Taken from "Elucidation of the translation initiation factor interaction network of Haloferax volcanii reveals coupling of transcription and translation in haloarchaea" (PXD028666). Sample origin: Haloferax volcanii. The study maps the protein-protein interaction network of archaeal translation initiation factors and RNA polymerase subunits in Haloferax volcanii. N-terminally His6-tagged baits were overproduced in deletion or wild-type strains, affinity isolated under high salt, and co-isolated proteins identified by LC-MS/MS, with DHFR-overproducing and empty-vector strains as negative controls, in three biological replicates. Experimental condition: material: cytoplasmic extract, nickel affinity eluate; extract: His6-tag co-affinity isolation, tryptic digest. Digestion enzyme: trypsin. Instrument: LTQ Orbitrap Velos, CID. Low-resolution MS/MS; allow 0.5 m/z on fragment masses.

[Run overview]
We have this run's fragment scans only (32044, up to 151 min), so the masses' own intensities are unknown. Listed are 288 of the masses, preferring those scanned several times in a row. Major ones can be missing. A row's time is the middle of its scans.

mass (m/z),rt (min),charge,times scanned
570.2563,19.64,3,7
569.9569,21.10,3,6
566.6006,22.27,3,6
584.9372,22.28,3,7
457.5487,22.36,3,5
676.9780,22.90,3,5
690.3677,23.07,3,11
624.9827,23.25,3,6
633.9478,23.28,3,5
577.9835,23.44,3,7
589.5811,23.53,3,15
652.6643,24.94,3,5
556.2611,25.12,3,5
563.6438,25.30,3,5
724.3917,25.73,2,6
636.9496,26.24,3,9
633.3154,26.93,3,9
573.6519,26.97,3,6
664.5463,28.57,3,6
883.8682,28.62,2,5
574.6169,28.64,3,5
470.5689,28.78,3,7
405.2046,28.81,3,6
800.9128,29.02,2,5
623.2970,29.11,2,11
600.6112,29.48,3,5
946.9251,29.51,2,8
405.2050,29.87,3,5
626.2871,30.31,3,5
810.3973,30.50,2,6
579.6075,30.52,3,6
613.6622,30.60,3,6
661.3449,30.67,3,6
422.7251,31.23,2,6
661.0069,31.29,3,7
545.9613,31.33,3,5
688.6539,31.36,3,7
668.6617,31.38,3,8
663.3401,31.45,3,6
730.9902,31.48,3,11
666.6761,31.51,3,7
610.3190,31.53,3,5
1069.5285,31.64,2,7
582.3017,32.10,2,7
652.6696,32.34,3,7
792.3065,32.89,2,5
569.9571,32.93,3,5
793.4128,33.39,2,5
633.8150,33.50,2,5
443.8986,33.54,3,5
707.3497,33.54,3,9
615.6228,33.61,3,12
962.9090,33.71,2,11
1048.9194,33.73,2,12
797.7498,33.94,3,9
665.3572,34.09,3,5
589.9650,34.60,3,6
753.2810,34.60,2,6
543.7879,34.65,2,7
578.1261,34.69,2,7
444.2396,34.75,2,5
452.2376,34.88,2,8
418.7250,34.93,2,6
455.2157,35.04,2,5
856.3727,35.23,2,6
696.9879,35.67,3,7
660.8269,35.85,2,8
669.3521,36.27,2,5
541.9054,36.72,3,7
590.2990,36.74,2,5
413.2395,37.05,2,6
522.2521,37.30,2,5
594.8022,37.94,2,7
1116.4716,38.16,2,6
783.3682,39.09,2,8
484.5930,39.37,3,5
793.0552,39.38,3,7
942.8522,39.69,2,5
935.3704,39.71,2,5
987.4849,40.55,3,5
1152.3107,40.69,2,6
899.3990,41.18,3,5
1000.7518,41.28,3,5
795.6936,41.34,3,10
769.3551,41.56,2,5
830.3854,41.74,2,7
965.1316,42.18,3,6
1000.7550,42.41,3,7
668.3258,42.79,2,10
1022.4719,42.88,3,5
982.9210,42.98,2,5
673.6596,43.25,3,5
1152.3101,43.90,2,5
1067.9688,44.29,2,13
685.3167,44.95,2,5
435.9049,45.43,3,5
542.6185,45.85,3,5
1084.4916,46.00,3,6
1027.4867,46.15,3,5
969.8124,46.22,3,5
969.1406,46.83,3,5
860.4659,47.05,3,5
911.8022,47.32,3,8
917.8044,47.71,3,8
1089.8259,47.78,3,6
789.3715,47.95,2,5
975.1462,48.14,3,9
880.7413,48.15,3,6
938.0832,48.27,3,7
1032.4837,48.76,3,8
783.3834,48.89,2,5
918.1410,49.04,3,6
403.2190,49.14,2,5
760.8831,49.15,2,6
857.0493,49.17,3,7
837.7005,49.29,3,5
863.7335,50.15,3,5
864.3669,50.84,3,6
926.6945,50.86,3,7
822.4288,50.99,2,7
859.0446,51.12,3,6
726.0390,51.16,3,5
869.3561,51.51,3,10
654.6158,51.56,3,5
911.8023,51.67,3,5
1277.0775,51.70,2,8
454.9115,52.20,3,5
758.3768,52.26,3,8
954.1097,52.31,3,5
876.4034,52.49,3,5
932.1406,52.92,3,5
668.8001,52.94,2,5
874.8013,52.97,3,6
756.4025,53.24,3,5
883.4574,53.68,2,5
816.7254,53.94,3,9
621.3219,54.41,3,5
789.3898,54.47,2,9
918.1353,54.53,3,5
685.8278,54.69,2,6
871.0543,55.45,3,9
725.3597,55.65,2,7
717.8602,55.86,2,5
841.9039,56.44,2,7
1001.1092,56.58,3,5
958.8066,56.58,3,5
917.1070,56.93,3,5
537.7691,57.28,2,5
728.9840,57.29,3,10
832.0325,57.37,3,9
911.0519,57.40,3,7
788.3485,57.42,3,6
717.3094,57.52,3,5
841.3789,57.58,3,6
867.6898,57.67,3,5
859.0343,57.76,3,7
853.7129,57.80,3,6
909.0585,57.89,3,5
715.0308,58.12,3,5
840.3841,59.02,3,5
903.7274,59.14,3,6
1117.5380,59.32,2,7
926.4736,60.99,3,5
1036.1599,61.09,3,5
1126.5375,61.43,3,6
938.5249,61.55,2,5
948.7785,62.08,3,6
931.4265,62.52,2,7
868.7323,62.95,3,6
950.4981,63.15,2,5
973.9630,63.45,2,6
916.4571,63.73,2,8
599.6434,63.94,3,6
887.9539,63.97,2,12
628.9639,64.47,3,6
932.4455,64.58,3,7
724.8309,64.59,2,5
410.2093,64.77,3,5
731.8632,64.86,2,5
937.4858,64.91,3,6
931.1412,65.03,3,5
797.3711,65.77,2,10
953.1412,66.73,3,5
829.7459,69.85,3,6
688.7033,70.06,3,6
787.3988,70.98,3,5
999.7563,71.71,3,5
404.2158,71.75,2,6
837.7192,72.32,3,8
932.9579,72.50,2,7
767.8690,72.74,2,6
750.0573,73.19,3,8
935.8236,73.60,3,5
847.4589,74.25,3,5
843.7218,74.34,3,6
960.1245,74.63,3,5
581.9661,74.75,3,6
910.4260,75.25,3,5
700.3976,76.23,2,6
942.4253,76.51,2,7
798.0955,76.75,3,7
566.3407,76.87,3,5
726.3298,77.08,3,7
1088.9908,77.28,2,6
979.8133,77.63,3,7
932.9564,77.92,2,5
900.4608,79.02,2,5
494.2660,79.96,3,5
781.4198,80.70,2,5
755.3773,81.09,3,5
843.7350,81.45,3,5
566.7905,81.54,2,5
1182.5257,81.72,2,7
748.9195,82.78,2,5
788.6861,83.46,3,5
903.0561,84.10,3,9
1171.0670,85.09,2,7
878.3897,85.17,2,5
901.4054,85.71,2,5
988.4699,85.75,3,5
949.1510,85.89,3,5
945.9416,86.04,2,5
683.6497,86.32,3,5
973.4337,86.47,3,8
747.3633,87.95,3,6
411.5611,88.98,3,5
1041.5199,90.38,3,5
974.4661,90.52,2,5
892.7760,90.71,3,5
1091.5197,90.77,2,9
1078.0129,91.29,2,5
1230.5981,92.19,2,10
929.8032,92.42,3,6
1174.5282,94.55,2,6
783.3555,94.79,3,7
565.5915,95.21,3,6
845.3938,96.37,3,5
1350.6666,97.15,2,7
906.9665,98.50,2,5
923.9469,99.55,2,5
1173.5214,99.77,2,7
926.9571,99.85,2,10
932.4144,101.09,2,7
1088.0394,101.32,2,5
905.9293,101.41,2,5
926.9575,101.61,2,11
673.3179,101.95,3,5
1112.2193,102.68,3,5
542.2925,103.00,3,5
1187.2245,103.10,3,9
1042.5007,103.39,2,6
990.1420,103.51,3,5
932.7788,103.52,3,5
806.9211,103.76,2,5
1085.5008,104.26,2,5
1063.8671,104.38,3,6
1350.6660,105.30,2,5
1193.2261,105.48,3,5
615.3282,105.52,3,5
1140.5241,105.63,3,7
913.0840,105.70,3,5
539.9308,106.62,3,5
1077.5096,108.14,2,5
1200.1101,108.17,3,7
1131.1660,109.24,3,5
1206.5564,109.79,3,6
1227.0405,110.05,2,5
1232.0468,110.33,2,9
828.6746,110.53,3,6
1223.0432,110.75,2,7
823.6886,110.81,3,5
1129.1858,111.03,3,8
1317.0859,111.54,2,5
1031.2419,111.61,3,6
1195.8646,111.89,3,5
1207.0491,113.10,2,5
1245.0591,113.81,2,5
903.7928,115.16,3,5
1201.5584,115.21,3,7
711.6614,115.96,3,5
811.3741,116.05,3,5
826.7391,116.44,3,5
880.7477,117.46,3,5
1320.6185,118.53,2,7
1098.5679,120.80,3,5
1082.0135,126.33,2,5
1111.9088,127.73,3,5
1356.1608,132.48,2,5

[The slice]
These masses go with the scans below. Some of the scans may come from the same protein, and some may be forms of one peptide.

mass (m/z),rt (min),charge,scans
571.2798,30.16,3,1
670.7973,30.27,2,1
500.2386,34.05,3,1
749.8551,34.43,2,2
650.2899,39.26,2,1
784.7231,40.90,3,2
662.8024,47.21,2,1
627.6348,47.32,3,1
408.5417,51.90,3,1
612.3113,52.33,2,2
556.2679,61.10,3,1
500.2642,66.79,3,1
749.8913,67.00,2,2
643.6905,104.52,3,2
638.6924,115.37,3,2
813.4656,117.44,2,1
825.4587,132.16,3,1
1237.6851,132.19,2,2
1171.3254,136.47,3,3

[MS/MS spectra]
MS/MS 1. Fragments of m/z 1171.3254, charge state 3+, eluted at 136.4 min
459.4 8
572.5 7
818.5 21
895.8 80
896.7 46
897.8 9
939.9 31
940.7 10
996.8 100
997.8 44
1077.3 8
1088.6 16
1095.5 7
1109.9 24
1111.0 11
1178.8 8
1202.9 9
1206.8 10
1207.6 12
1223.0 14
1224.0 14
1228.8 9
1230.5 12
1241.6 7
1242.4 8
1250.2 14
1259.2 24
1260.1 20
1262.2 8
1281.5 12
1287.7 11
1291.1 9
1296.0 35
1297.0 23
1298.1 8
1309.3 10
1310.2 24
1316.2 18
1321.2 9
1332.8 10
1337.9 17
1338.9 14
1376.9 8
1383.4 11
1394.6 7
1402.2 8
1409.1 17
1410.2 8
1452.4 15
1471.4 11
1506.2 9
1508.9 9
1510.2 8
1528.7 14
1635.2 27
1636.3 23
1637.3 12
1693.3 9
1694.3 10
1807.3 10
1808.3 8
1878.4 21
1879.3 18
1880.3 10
Ions assigned: 996.8 = y9+, 895.8 = y8+, 896.7 = y8+ 13C, 997.8 = y9+ 13C, 1296.0 = y12+, 939.9 = b20++, 1635.2 = y15+, 1109.9 = y10+ or b11+, 1636.3 = y15+ 13C, 1297.0 = y12+ 13C, 1878.4 = b20+, 818.5 = y15++, 1316.2 = y26++, 1879.3 = b20+ 13C, 1409.1 = y13+, 1337.9 = b13+, 1223.0 = b12+, 1338.9 = b13+ 13C, 1309.3 = b27++, 1694.3 = b18+ 13C, 1807.3 = b19+, 1693.3 = b18+, 1506.2 = y30-H2O++, 1508.9 = b16+, 1410.2 = y13+ 13C, 1808.3 = b19+ 13C, 459.4 = y4+, 1376.9 = b14-H2O+, 572.5 = y5+
Hits:
- LLAEGIDGLRALDGGGLANAPEIEGITPLLINVAR: high, 90%
Protein: NADPH-dependent F420 reductase (npdG, A0A558GCE4)

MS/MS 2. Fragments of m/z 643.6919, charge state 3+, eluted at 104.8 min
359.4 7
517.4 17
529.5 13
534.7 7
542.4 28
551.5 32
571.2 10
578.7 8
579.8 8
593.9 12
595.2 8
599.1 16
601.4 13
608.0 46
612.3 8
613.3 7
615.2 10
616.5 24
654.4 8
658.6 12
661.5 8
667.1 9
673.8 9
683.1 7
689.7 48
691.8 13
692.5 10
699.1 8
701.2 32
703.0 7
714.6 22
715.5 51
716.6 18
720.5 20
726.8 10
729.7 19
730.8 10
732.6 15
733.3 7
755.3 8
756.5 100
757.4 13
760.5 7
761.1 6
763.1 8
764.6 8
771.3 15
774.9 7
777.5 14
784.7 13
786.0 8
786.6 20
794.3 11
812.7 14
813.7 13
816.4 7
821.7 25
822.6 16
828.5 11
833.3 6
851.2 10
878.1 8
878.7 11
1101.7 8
Ions assigned: 715.5 = y7+, 608.0 = b12++, 551.5 = y11++ or b11++, 701.2 = b14++, 542.4 = b11-H2O++ or y11-H2O++, 821.7 = b17++, 714.6 = b6+, 729.7 = b15++, 716.6 = y7+ 13C, 771.3 = b7+, 601.4 = b5+, 529.5 = y5+, 658.6 = y6+, 828.5 = y8+ or b8+, 878.1 = b18++, 579.8 = y12++, 359.4 = y3+
Hits:
- M(ox)RIALLGGTGDIGEGLALR: very high, 99%
Protein: NADPH-dependent F420 reductase (npdG, A0A558GCE4)

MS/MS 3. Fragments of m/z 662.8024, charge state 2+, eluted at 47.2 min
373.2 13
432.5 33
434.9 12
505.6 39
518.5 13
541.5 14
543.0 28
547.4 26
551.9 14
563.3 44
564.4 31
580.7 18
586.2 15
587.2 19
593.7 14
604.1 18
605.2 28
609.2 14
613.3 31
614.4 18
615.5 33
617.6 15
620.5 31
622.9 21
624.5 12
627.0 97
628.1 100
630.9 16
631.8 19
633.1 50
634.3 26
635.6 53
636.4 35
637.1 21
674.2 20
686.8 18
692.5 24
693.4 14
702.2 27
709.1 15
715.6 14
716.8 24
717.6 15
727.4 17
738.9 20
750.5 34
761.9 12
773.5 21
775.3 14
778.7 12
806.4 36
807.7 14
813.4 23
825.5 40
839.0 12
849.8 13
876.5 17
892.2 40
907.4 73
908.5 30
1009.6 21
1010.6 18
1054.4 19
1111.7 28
Ions assigned: 907.4 = y8+, 563.3 = y5+, 806.4 = y7+, 432.5 = y4+, 613.3 = y11++, 908.5 = y8+ 13C, 1111.7 = y10+, 692.5 = y6+, 1054.4 = y9+, 876.5 = b8-NH3+
Hits:
- VNGFTNEMAADR: very high, 99%
Protein: NADPH-dependent F420 reductase (npdG, A0A558GCE4)

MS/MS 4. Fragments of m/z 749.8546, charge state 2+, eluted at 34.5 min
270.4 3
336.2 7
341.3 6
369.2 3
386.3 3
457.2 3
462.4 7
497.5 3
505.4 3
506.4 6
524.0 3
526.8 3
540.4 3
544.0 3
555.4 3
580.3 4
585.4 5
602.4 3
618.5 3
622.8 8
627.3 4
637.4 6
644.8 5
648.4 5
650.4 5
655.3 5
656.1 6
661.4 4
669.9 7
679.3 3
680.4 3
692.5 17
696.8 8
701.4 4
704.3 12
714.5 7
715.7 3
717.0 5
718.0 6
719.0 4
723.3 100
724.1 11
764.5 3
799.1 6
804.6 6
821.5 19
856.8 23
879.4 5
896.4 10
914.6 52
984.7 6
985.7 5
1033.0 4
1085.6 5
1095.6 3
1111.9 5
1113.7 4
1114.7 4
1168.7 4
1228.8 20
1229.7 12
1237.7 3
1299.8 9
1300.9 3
Ions assigned: 1228.8 = y10+, 821.5 = y7+, 692.5 = y6+, 1229.7 = y10+ 13C, 1299.8 = y11+, 714.5 = y12++, 462.4 = y4+, 984.7 = y8+, 804.6 = y7-NH3+, 985.7 = y8+ 13C, 1113.7 = y9+, 661.4 = b6-NH3+, 1114.7 = y9+ 13C, 1095.6 = y9-H2O+, 369.2 = b4-NH3+, 1237.7 = b11+, 386.3 = b4+, 497.5 = b5-H2O+, 1300.9 = y11+ 13C
Hits:
- AKADEYETELSSR: very high, 99%
Protein: NADPH-dependent F420 reductase (npdG, A0A558GCE4)

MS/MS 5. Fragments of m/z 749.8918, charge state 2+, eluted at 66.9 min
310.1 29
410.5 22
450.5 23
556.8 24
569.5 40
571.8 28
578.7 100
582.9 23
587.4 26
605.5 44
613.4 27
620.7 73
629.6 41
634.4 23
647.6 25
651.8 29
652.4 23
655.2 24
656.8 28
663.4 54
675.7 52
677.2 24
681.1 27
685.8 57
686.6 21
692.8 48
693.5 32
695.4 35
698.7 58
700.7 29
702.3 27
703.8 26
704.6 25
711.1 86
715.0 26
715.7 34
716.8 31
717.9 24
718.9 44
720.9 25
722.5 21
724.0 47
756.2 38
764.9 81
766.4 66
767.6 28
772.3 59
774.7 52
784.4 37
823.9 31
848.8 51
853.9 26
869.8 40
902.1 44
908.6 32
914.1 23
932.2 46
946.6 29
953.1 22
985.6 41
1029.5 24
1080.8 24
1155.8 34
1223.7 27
Ions assigned: 578.7 = y10++, 620.7 = y5+, 766.4 = b7+, 848.8 = y7+, 985.6 = y8+, 1155.8 = y10+, 767.6 = b7+ 13C, 1080.8 = y9-H2O+, 677.2 = b12++, 450.5 = y3+, 634.4 = b6-NH3+
Hits:
- NNDGLHDLGIRFK: very high, 99%
Protein: NADPH-dependent F420 reductase (npdG, A0A558GCE4)

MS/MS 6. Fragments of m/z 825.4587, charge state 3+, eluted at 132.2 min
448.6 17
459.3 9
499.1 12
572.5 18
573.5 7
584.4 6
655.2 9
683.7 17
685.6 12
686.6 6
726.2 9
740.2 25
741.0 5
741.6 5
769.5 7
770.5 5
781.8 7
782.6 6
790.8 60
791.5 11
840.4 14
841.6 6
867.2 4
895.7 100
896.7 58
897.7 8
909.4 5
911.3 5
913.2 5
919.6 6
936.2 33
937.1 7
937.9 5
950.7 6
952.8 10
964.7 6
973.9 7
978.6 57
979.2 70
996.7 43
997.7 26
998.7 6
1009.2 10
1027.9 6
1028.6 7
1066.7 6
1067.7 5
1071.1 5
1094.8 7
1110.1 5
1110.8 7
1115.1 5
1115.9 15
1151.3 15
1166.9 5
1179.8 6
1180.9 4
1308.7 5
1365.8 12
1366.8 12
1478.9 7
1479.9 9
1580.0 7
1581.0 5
Against scan 1, the neutral mass is about 1037.60 Da lighter. Shared peaks include scan 1's y4+, y5+, y8+ and y9+. Moved by the same mass, divided by the ion's charge: scan 1's b20+ to 840.4 (b10+ here), b27++ to 790.8 (b17++ here).
Ions assigned: 895.7 = y8+, 790.8 = b17++, 896.7 = y8+ 13C, 996.7 = y9+, 997.7 = y9+ 13C, 740.2 = b16++, 572.5 = y5+, 683.7 = b15++, 448.6 = y8++, 840.4 = b10+, 685.6 = y6+, 1366.8 = b15+ 13C, 1365.8 = b15+, 499.1 = y9++, 655.2 = b14++, 459.3 = y4+, 1478.9 = b16+, 573.5 = y5+ 13C, 1580.0 = b17+, 841.6 = b10+ 13C, 584.4 = b7+, 919.6 = b11-H2O+, 686.6 = y6+ 13C, 1066.7 = b12+, 1179.8 = b13+, 1581.0 = b17+ 13C, 1067.7 = b12+ 13C, 1115.1 = b23++, 1166.9 = y11+, 1308.7 = b14+, 1180.9 = b13+ 13C
Hits:
- ALDGGGLANAPEIEGITPLLINVAR: very high, 99%
Protein: NADPH-dependent F420 reductase (npdG, A0A558GCE4)

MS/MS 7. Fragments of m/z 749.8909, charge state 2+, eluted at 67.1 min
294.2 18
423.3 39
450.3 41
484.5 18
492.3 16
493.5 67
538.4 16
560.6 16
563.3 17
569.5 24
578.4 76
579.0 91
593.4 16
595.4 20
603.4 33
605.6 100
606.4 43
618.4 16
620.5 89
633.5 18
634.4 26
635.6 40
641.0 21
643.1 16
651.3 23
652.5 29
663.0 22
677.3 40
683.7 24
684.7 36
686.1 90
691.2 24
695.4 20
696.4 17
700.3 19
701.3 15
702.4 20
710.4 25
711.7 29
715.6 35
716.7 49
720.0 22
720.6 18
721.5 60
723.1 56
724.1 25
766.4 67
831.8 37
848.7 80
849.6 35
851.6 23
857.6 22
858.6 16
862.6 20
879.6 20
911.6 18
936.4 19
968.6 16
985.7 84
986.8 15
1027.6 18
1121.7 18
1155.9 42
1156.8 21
The same precursor as scan 5 and at about the same time. The peaks in common include that scan's b7+, y3+, y5+, y7+, y8+, y10+ and y10++.
Ions assigned: 620.5 = y5+, 985.7 = y8+, 848.7 = y7+, 578.4 = y10++, 493.5 = y8++, 766.4 = b7+, 1155.9 = y10+, 450.3 = y3+, 849.6 = y7+ 13C, 634.4 = b6-NH3+, 651.3 = b6+, 1156.8 = y10+ 13C, 879.6 = b8+, 936.4 = b9+, 294.2 = y2+, 563.3 = y4+, 968.6 = y8-NH3+, 986.8 = y8+ 13C
Hits:
- NNDGLHDLGIRFK: very high, 99%
Protein: NADPH-dependent F420 reductase (npdG, A0A558GCE4)

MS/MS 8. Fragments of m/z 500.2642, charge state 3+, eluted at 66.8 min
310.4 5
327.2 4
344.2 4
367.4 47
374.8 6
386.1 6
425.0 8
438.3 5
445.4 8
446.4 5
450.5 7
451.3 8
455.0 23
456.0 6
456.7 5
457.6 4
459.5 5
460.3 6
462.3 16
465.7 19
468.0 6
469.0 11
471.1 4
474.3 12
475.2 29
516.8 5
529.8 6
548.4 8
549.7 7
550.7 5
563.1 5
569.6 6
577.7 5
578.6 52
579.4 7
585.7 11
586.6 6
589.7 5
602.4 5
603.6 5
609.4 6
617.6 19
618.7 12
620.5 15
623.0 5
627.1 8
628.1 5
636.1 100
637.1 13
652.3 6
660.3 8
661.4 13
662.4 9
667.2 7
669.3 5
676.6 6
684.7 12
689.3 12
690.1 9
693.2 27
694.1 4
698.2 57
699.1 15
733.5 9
Ions assigned: 636.1 = y11++, 578.6 = y10++, 367.4 = y6++, 693.2 = y12++, 620.5 = y5+, 469.0 = b9++, 733.5 = y6+, 425.0 = y7++, 344.2 = b3+
Hits:
- NNDGLHDLGIRFK: very high, 99%
Protein: NADPH-dependent F420 reductase (npdG, A0A558GCE4)

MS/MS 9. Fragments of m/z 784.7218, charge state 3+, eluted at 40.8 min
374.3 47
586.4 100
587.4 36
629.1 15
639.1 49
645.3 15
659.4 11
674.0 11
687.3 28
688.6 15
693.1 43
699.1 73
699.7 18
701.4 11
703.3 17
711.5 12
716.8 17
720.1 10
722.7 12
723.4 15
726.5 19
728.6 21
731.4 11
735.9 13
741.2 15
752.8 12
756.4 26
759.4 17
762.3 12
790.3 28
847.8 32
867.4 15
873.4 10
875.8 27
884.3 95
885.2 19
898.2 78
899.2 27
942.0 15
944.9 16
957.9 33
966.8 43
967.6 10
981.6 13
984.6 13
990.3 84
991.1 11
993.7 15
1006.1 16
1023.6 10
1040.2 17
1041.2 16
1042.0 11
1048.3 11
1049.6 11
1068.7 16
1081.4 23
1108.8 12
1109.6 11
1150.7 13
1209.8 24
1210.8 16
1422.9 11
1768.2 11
Ions assigned: 586.4 = y5+, 884.3 = b15++, 990.3 = b17++, 898.2 = y16++, 699.1 = y18+++, 374.3 = y3+, 966.8 = y17++, 587.4 = y5+ 13C, 847.8 = y15++, 790.3 = y14++, 756.4 = b6-H2O+, 703.3 = b18+++, 1048.3 = y18++, 701.4 = y6+, 659.4 = b5+
Hits:
- WAYHTDHEVIVGSRDPDKAR: very high, 99%
Protein: NADPH-dependent F420 reductase (npdG, A0A558GCE4)

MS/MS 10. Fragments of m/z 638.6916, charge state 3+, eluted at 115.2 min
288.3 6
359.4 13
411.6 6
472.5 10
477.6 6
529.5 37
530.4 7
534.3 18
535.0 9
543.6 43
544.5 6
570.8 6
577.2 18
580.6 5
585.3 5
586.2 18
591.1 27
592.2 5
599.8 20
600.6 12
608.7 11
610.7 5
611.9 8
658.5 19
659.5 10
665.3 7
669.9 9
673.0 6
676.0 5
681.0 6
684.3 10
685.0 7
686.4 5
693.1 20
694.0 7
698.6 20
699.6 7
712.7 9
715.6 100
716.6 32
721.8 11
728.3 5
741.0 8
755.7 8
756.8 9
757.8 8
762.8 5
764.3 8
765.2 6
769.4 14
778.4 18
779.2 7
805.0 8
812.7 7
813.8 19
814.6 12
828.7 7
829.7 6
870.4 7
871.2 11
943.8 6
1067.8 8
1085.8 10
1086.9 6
Ions assigned: 715.6 = y7+, 543.6 = b11++, 529.5 = y5+, 716.6 = y7+ 13C, 591.1 = b12-H2O++, 698.6 = b6+, 693.1 = b14++, 813.8 = y17++ or b17++, 658.5 = y6+, 778.4 = b16++, 359.4 = y3+, 608.7 = y13++, 721.8 = y15++ or b15++, 1085.8 = b11+, 659.5 = y6+ 13C, 712.7 = b15-H2O++ or y15-H2O++, 828.7 = y8+, 699.6 = b6+ 13C, 530.4 = y5+ 13C, 812.7 = b8+, 870.4 = b18++, 943.8 = y9+, 1086.9 = b11+ 13C
Hits:
- MRIALLGGTGDIGEGLALR at M+1: very high, 99%
Protein: NADPH-dependent F420 reductase (npdG, A0A558GCE4)

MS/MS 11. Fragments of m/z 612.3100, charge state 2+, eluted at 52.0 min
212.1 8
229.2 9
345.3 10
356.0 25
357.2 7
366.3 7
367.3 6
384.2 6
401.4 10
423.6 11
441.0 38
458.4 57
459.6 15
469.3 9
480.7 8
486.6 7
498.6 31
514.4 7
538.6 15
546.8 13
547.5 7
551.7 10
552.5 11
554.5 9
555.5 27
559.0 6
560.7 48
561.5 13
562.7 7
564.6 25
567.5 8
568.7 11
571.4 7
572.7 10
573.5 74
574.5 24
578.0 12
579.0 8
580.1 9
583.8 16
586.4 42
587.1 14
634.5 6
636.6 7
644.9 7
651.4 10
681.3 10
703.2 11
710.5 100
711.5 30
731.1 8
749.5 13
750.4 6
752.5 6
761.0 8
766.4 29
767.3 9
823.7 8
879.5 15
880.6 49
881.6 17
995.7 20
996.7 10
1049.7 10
Compared with scan 7, this peptide measures about 275.16 Da lighter. The peaks in common include that scan's b6+, b7+ and b8+. Shifted by that mass, divided by the ion's charge: scan 7's y5+ to 345.3 (y3+ here), y7+ to 573.5 (y5+ here), y8+ to 710.5 (y6+ here), y8++ to 356.0 (y6++ here), y10+ to 880.6 (y8+ here).
Ions assigned: 710.5 = y6+, 573.5 = y5+, 458.4 = y4+, 880.6 = y8+, 441.0 = y8++, 498.6 = y9++, 711.5 = y6+ 13C, 766.4 = b7+, 555.5 = y10++ or y5-H2O+, 356.0 = y6++, 574.5 = y5+ 13C, 995.7 = y9+, 881.6 = y8+ 13C, 879.5 = b8+, 459.6 = y4+ 13C, 749.5 = b7-NH3+, 996.7 = y9+ 13C, 651.4 = b6+, 345.3 = y3+, 1049.7 = b10+, 767.3 = b7+ 13C, 229.2 = b2+, 212.1 = b2-NH3+, 514.4 = b5+, 750.4 = b7-NH3+ 13C, 384.2 = b4-NH3+, 634.5 = b6-NH3+
Hits:
- NNDGLHDLGIR: very high, 99%
Protein: NADPH-dependent F420 reductase (npdG, A0A558GCE4)

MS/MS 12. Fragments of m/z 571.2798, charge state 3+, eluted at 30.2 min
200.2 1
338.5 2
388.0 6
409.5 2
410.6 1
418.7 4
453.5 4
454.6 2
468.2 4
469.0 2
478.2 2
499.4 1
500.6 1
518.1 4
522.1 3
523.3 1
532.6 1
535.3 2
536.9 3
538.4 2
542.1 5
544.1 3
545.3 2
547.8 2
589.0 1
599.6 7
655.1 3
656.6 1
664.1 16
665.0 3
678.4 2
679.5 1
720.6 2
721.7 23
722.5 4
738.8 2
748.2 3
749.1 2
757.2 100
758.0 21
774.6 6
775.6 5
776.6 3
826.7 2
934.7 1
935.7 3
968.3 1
Ions assigned: 757.2 = y13++, 721.7 = y12++, 664.1 = y11++, 599.6 = y10++, 388.0 = y3+, 518.1 = y9++, 453.5 = y8++
Hits:
- AKADEYETELSSRGR: very high, 99%
Protein: NADPH-dependent F420 reductase (npdG, A0A558GCE4)

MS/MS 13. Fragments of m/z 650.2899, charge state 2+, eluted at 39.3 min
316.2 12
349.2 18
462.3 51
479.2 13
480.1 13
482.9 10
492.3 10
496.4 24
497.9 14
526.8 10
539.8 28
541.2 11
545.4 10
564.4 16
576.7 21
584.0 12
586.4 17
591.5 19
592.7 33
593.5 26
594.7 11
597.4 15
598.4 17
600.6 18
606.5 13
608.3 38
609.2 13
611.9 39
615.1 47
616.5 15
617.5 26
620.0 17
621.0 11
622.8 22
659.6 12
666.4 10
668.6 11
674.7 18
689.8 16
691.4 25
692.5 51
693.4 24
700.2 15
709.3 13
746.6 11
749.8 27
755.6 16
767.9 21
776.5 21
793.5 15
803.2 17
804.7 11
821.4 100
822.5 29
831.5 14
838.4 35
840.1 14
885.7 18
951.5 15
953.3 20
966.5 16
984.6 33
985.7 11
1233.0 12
Relative to scan 4, the neutral mass is about 199.13 Da lighter. Shared peaks include that scan's y4+, y6+, y7+ and y8+. Moved by the same mass, divided by the ion's charge: scan 4's y12++ to 615.1 (y10++ here).
Ions assigned: 821.4 = y7+, 462.3 = y4+, 692.5 = y6+, 615.1 = y10++, 608.3 = b5+, 838.4 = b7+, 984.6 = y8+, 822.5 = y7+ 13C, 691.4 = b6-H2O+, 693.4 = y6+ 13C, 591.5 = y5+, 349.2 = y3+, 966.5 = y8-H2O+, 951.5 = b8+, 479.2 = b4+, 609.2 = b5+ 13C, 316.2 = b3+, 985.7 = y8+ 13C
Hits:
- ADEYETELSSR: very high, 99%
Protein: NADPH-dependent F420 reductase (npdG, A0A558GCE4)

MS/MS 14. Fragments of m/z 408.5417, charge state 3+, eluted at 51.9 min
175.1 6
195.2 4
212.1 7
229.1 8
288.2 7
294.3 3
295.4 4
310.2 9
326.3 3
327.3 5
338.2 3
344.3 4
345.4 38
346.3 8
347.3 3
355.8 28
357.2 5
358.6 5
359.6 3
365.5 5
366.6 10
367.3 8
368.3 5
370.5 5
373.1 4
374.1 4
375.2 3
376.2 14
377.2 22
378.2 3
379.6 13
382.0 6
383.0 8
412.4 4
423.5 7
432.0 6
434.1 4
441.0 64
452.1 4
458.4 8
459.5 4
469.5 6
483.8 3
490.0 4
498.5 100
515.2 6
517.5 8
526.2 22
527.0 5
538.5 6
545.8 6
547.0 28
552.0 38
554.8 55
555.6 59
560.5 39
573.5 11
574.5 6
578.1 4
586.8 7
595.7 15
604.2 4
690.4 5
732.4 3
Same neutral mass as scan 11, in a different charge state and at about the same time. The peaks in common include scan 11's b2+, y3+, y4+, y5+, y6++, y8++ and y9++.
Ions assigned: 498.5 = y9++, 441.0 = y8++, 555.6 = y10++, 345.4 = y3+, 355.8 = y6++, 573.5 = y5+, 229.1 = b2+, 458.4 = y4+, 288.2 = y2+, 175.1 = y1+, 344.3 = b3+
Hits:
- NNDGLHDLGIR: very high, 99%
Protein: NADPH-dependent F420 reductase (npdG, A0A558GCE4)

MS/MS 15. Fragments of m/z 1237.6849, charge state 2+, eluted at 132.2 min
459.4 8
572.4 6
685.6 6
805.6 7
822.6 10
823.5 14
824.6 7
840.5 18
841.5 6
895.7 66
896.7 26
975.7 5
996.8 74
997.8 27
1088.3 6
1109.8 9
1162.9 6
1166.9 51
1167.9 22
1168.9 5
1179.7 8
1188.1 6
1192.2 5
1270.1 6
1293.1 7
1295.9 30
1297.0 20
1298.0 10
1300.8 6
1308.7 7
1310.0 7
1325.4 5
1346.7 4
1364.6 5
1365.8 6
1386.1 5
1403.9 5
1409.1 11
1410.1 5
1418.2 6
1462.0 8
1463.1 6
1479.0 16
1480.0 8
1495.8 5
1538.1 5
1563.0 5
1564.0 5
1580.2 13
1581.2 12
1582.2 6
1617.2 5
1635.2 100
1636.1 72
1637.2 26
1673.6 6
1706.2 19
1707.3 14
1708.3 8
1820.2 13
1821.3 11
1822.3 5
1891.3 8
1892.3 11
The same neutral mass as scan 6, at another charge and at about the same time. The peaks in common include scan 6's b16+, b17+, y4+, y5+, y6+, y8+, y9+ and y11+.
Ions assigned: 1635.2 = y15+, 996.8 = y9+, 1636.1 = y15+ 13C, 895.7 = y8+, 1166.9 = y11+, 1295.9 = y12+, 997.8 = y9+ 13C, 896.7 = y8+ 13C, 1167.9 = y11+ 13C, 1297.0 = y12+ 13C, 1706.2 = y16+, 840.5 = b10+, 1479.0 = b16+, 1707.3 = y16+ 13C, 823.5 = b10-NH3+, 1580.2 = b17+, 1820.2 = y17+, 1581.2 = b17+ 13C, 1821.3 = y17+ 13C, 1409.1 = y13+, 1892.3 = y18+ 13C, 822.6 = b10-H2O+, 1109.8 = y10+, 1462.0 = b16-NH3+, 1891.3 = y18+, 1480.0 = b16+ 13C, 459.4 = y4+, 1179.7 = b13+, 1308.7 = b14+, 824.6 = b10-NH3+ 13C, 1463.1 = b16-NH3+ 13C, 1162.9 = b13-NH3+, 841.5 = b10+ 13C, 685.6 = y6+, 572.4 = y5+, 1088.3 = y22++, 1365.8 = b15+, 1617.2 = y15-H2O+, 1563.0 = b17-NH3+, 1410.1 = y13+ 13C, 1538.1 = y14+, 1564.0 = b17-NH3+ 13C
Hits:
- ALDGGGLANAPEIEGITPLLINVAR: very high, 99%
Protein: NADPH-dependent F420 reductase (npdG, A0A558GCE4)

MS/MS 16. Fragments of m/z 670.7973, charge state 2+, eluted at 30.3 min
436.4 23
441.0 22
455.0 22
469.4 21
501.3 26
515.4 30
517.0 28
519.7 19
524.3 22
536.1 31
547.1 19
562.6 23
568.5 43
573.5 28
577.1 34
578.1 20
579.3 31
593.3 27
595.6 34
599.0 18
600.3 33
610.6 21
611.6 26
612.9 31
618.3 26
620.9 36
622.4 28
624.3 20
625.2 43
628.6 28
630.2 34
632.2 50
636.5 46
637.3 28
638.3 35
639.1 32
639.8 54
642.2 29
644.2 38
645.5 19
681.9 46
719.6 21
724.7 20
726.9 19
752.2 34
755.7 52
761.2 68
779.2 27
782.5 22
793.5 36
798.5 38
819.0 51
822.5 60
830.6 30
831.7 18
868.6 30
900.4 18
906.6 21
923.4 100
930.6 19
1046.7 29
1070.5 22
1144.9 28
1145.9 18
Relative to scan 3, this peptide measures about 15.99 Da heavier. Moved by the same mass: scan 3's y5+ to 579.3, y7+ to 822.5, y8+ to 923.4, y9+ to 1070.5.
Ions assigned: 923.4 = y8+, 822.5 = y7+, 579.3 = y5+, 536.1 = y9++, 501.3 = b5-H2O+, 1070.5 = y9+
Hits:
- VNGFTNEM(ox)AADR: high, 90%
Protein: NADPH-dependent F420 reductase (npdG, A0A558GCE4)

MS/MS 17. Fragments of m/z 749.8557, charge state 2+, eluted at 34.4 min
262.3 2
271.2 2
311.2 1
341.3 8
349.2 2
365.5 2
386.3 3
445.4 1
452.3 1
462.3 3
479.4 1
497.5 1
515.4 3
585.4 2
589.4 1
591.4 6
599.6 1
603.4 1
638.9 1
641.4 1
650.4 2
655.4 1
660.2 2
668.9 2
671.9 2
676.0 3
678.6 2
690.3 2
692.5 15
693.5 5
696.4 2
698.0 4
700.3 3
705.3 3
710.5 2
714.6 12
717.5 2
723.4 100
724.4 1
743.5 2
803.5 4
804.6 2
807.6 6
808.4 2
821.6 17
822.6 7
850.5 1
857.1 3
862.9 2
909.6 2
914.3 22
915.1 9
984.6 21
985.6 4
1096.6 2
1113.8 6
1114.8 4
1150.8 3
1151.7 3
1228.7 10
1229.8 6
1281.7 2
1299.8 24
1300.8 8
Same precursor as scan 4 and at about the same time. The peaks in common include that scan's y4+, y6+, y7+, y8+, y9+, y10+, y11+ and y12++.
Ions assigned: 1299.8 = y11+, 984.6 = y8+, 821.6 = y7+, 692.5 = y6+, 714.6 = y12++, 1228.7 = y10+, 1300.8 = y11+ 13C, 822.6 = y7+ 13C, 591.4 = y5+, 1229.8 = y10+ 13C, 807.6 = b7+, 1113.8 = y9+, 693.5 = y6+ 13C, 1114.8 = y9+ 13C, 985.6 = y8+ 13C, 803.5 = y7-H2O+, 386.3 = b4+, 1150.8 = b10+, 462.3 = y4+, 515.4 = b5+, 1151.7 = b10+ 13C, 1281.7 = y11-H2O+, 349.2 = y3+, 808.4 = b7+ 13C
Hits:
- AKADEYETELSSR: very high, 99%
Protein: NADPH-dependent F420 reductase (npdG, A0A558GCE4)

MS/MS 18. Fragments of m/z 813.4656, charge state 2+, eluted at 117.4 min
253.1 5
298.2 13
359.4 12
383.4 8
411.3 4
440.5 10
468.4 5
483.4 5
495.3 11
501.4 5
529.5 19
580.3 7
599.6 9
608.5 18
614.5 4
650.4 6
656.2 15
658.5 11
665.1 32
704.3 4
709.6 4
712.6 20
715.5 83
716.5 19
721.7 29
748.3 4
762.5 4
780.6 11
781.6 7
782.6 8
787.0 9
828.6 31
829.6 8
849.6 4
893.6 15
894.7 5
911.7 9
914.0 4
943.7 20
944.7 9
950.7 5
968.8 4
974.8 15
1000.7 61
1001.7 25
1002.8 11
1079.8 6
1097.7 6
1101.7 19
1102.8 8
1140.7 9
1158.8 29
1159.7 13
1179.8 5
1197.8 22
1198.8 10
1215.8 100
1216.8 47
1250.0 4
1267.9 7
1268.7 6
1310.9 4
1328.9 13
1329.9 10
Against scan 2, the neutral mass is about 303.14 Da lighter. The peaks in common include that scan's y3+, y5+, y6+ and y7+. Moved by the same mass: scan 2's b6+ to 411.3 (b4+ here), b7+ to 468.4 (b5+ here).
Ions assigned: 1215.8 = y13+, 715.5 = y7+, 1000.7 = y10+, 1216.8 = y13+ 13C, 665.1 = y14++, 828.6 = y8+, 721.7 = y15++, 1158.8 = y12+, 1001.7 = y10+ 13C, 1197.8 = y13-H2O+, 712.6 = y15-H2O++, 943.7 = y9+, 529.5 = y5+, 716.5 = y7+ 13C, 1101.7 = y11+, 608.5 = b7-H2O+, 893.6 = b10-H2O+, 656.2 = y14-H2O++, 1159.7 = y12+ 13C, 1328.9 = y14+, 359.4 = y3+, 780.6 = b9-H2O+, 658.5 = y6+, 1198.8 = y13-H2O+ 13C, 1329.9 = y14+ 13C, 440.5 = a5+, 911.7 = b10+, 599.6 = y13-H2O++, 1140.7 = y12-H2O+, 944.7 = y9+ 13C, 1102.8 = y11+ 13C, 829.6 = y8+ 13C, 383.4 = a4+, 1267.9 = b14+, 781.6 = b9-H2O+ 13C, 1097.7 = b12+, 1268.7 = b14+ 13C, 1079.8 = b12-H2O+, 950.7 = b11-H2O+, 468.4 = b5+, 894.7 = b10-H2O+ 13C, 411.3 = b4+, 968.8 = b11+
Hits:
- IALLGGTGDIGEGLALR: very high, 99%
Protein: NADPH-dependent F420 reductase (npdG, A0A558GCE4)

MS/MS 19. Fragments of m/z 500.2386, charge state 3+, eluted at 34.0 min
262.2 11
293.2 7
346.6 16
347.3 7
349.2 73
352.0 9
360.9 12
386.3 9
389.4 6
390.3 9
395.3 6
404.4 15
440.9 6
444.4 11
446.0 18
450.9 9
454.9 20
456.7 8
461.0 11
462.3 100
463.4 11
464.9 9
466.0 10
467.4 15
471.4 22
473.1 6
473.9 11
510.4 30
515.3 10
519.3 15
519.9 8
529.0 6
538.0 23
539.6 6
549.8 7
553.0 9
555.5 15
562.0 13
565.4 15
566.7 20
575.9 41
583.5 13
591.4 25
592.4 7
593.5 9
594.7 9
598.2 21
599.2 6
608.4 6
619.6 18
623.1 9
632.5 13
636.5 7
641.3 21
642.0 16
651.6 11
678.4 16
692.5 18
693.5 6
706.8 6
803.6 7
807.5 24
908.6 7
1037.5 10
Same neutral mass as scan 4, in a different charge state and at about the same time. Shared peaks include scan 4's b4+, y4+ and y6+.
Ions assigned: 462.3 = y4+, 349.2 = y3+, 575.9 = b10++, 510.4 = b9-H2O++, 591.4 = y5+, 807.5 = b7+, 454.9 = b8++, 619.6 = b11++, 692.5 = y6+, 446.0 = b8-H2O++, 678.4 = b6+, 404.4 = b7++, 519.3 = b9++, 262.2 = y2+, 463.4 = y4+ 13C, 515.3 = b5+, 1037.5 = b9+, 386.3 = b4+, 908.6 = b8+, 592.4 = y5+ 13C, 395.3 = b7-H2O++, 693.5 = y6+ 13C
Hits:
- AKADEYETELSSR: very high, 99%
Protein: NADPH-dependent F420 reductase (npdG, A0A558GCE4)

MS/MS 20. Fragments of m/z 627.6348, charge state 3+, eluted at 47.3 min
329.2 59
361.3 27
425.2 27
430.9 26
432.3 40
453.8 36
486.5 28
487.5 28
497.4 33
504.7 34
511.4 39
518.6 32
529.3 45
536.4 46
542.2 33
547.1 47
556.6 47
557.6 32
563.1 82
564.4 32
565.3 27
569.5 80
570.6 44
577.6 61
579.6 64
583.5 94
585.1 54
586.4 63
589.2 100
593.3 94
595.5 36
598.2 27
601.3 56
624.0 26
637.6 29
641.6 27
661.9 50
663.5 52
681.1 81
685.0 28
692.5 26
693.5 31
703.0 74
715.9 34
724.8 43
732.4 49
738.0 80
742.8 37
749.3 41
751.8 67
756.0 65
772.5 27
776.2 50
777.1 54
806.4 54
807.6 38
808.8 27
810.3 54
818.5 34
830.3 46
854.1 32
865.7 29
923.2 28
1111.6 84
Compared with scan 3, this peptide measures about 556.29 Da heavier. Shared peaks include that scan's y4+, y6+, y7+ and y10+.
Ions assigned: 1111.6 = y10+, 329.2 = b3+, 806.4 = y7+, 777.1 = y14++, 663.5 = y12++, 556.6 = y10++, 432.3 = y4+, 595.5 = b11++, 854.1 = b16++, 361.3 = y3+, 692.5 = y6+
Hits:
- GRDVKVN(deam)GFTNEMAADR: high, 85%
Protein: NADPH-dependent F420 reductase (npdG, A0A558GCE4)

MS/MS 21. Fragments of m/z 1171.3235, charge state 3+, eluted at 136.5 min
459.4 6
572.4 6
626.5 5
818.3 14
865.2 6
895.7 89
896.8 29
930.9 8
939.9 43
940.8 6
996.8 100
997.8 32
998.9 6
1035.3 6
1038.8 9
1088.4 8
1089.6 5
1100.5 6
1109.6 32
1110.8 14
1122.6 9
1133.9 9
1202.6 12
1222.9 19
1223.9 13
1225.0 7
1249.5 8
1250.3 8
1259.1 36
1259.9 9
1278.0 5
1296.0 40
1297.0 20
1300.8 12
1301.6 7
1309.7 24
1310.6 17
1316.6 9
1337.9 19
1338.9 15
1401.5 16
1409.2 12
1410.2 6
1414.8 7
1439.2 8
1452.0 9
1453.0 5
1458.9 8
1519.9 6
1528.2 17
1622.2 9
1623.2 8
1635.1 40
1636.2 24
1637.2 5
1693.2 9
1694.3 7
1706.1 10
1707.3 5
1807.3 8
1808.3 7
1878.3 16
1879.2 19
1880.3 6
The same precursor as scan 1 and at about the same time. Shared peaks include scan 1's y4+, y5+, y8+, y9+, y12+, y13+, y15+ and y15++.
Ions assigned: 996.8 = y9+, 895.7 = y8+, 939.9 = b20++, 1296.0 = y12+, 1635.1 = y15+, 1259.1 = b26++, 997.8 = y9+ 13C, 896.8 = y8+ 13C, 1636.2 = y15+ 13C, 1297.0 = y12+ 13C, 1337.9 = b13+, 1222.9 = b12+, 1879.2 = b20+ 13C, 1878.3 = b20+, 1338.9 = b13+ 13C, 818.3 = y15++, 1223.9 = b12+ 13C, 1202.6 = y24++ or b25++, 1409.2 = y13+, 1706.1 = y16+, 1133.9 = y34+++, 1622.2 = b17+, 1452.0 = b15+, 1038.8 = b10+, 1693.2 = b18+, 930.9 = b20-H2O++, 1807.3 = b19+, 1623.2 = b17+ 13C, 1088.4 = y22++, 1694.3 = b18+ 13C, 1808.3 = b19+ 13C, 1100.5 = b23-H2O++, 459.4 = y4+, 1410.2 = y13+ 13C, 572.4 = y5+, 1278.0 = y12-H2O+, 1707.3 = y16+ 13C, 1453.0 = b15+ 13C
Hits:
- LLAEGIDGLRALDGGGLANAPEIEGITPLLINVAR: high, 90%
Protein: NADPH-dependent F420 reductase (npdG, A0A558GCE4)

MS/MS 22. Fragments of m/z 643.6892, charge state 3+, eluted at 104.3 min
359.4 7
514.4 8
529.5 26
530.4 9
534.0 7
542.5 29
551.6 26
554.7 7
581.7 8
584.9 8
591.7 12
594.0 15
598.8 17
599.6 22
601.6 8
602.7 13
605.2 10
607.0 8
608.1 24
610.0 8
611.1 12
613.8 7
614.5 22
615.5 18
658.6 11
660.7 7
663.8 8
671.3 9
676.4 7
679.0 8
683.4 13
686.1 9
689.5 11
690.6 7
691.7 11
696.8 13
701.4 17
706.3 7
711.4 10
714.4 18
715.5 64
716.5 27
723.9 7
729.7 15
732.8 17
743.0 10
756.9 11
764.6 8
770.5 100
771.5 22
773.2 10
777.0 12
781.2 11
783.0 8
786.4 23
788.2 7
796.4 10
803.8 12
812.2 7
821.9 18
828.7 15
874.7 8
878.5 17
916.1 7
The same precursor as scan 2 and at about the same time. Shared peaks include scan 2's b6+, b12++, b15++, b17++, y3+, y5+, y6+ and y7+.
Ions assigned: 715.5 = y7+, 716.5 = y7+ 13C, 551.6 = y11++ or b11++, 529.5 = y5+, 608.1 = b12++, 714.4 = b6+, 821.9 = b17++, 828.7 = y8+ or b8+, 729.7 = b15++, 658.6 = y6+, 756.9 = y16++, 530.4 = y5+ 13C, 601.6 = b5+, 359.4 = y3+
Hits:
- M(ox)RIALLGGTGDIGEGLALR: very high, 99%
Protein: NADPH-dependent F420 reductase (npdG, A0A558GCE4)

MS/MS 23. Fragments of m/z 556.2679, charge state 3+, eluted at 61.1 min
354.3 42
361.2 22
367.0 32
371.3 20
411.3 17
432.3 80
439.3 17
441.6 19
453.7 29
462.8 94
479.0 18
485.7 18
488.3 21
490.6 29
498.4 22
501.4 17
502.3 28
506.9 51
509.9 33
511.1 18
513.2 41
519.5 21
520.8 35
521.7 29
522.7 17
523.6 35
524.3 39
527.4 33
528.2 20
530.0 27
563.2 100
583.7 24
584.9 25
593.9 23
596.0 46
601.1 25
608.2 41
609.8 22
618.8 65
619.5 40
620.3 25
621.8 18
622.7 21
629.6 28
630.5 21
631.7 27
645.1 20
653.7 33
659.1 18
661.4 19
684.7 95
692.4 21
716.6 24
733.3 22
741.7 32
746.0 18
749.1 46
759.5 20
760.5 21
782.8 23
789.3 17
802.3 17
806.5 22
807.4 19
Relative to scan 3, this peptide measures about 342.19 Da heavier. Shared peaks include that scan's y4+, y5+ and y6+.
Ions assigned: 563.2 = y5+, 432.3 = y4+, 653.7 = b12++, 361.2 = y3+, 488.3 = b9++, 692.4 = y6+, 760.5 = b7+
Hits:
- DVKVNGFTNEMAADR: very high, 99%
Protein: NADPH-dependent F420 reductase (npdG, A0A558GCE4)

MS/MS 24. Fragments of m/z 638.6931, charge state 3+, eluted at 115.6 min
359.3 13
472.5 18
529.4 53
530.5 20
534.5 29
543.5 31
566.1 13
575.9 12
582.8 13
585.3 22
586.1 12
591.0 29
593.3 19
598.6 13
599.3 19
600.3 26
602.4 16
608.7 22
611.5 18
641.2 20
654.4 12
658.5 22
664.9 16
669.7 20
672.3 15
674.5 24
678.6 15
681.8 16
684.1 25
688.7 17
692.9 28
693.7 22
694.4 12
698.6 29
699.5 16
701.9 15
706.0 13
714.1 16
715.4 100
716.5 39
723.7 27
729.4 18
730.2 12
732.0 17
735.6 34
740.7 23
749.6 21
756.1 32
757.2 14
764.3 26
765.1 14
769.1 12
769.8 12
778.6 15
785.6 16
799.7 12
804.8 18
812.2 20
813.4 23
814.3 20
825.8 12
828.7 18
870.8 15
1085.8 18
Ions assigned: 715.4 = y7+, 529.4 = y5+, 716.5 = y7+ 13C, 543.5 = b11++, 698.6 = b6+, 692.9 = b14++, 813.4 = b17++ or y17++, 658.5 = y6+, 608.7 = y13++, 585.3 = b5+, 530.5 = y5+ 13C, 828.7 = y8+, 699.5 = b6+ 13C, 664.9 = y14++, 359.3 = y3+
Hits:
- MRIALLGGTGDIGEGLALR at M+1: very high, 99%
Protein: NADPH-dependent F420 reductase (npdG, A0A558GCE4)

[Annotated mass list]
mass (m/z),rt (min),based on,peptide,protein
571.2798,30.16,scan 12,AKADEYETELSSRGR,npdG
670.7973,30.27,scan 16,VNGFTNEM(ox)AADR,npdG
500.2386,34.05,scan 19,AKADEYETELSSR,npdG
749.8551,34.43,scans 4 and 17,AKADEYETELSSR,npdG
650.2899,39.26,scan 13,ADEYETELSSR,npdG
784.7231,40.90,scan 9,WAYHTDHEVIVGSRDPDKAR,npdG
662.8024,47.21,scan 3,VNGFTNEMAADR,npdG
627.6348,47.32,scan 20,GRDVKVN(deam)GFTNEMAADR,npdG
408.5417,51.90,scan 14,NNDGLHDLGIR,npdG
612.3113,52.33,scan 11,NNDGLHDLGIR,npdG
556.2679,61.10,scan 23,DVKVNGFTNEMAADR,npdG
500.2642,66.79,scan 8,NNDGLHDLGIRFK,npdG
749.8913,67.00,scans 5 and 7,NNDGLHDLGIRFK,npdG
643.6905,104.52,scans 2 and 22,M(ox)RIALLGGTGDIGEGLALR,npdG
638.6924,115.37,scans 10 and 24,MRIALLGGTGDIGEGLALR at M+1,npdG
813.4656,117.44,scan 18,IALLGGTGDIGEGLALR,npdG
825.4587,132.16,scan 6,ALDGGGLANAPEIEGITPLLINVAR,npdG
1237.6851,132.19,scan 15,ALDGGGLANAPEIEGITPLLINVAR,npdG
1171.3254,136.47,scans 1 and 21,LLAEGIDGLRALDGGGLANAPEIEGITPLLINVAR,npdG

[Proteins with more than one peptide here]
- Scans 1, 2, 3, 4, 5, 6, 7, 8, 9, 10, 11, 12, 13, 14, 15, 16, 17, 18, 19, 20, 21, 22, 23 and 24: 13 peptides of NADPH-dependent F420 reductase (npdG, A0A558GCE4). These scans cover residues 1-69 and 175-222 of its 222 residues.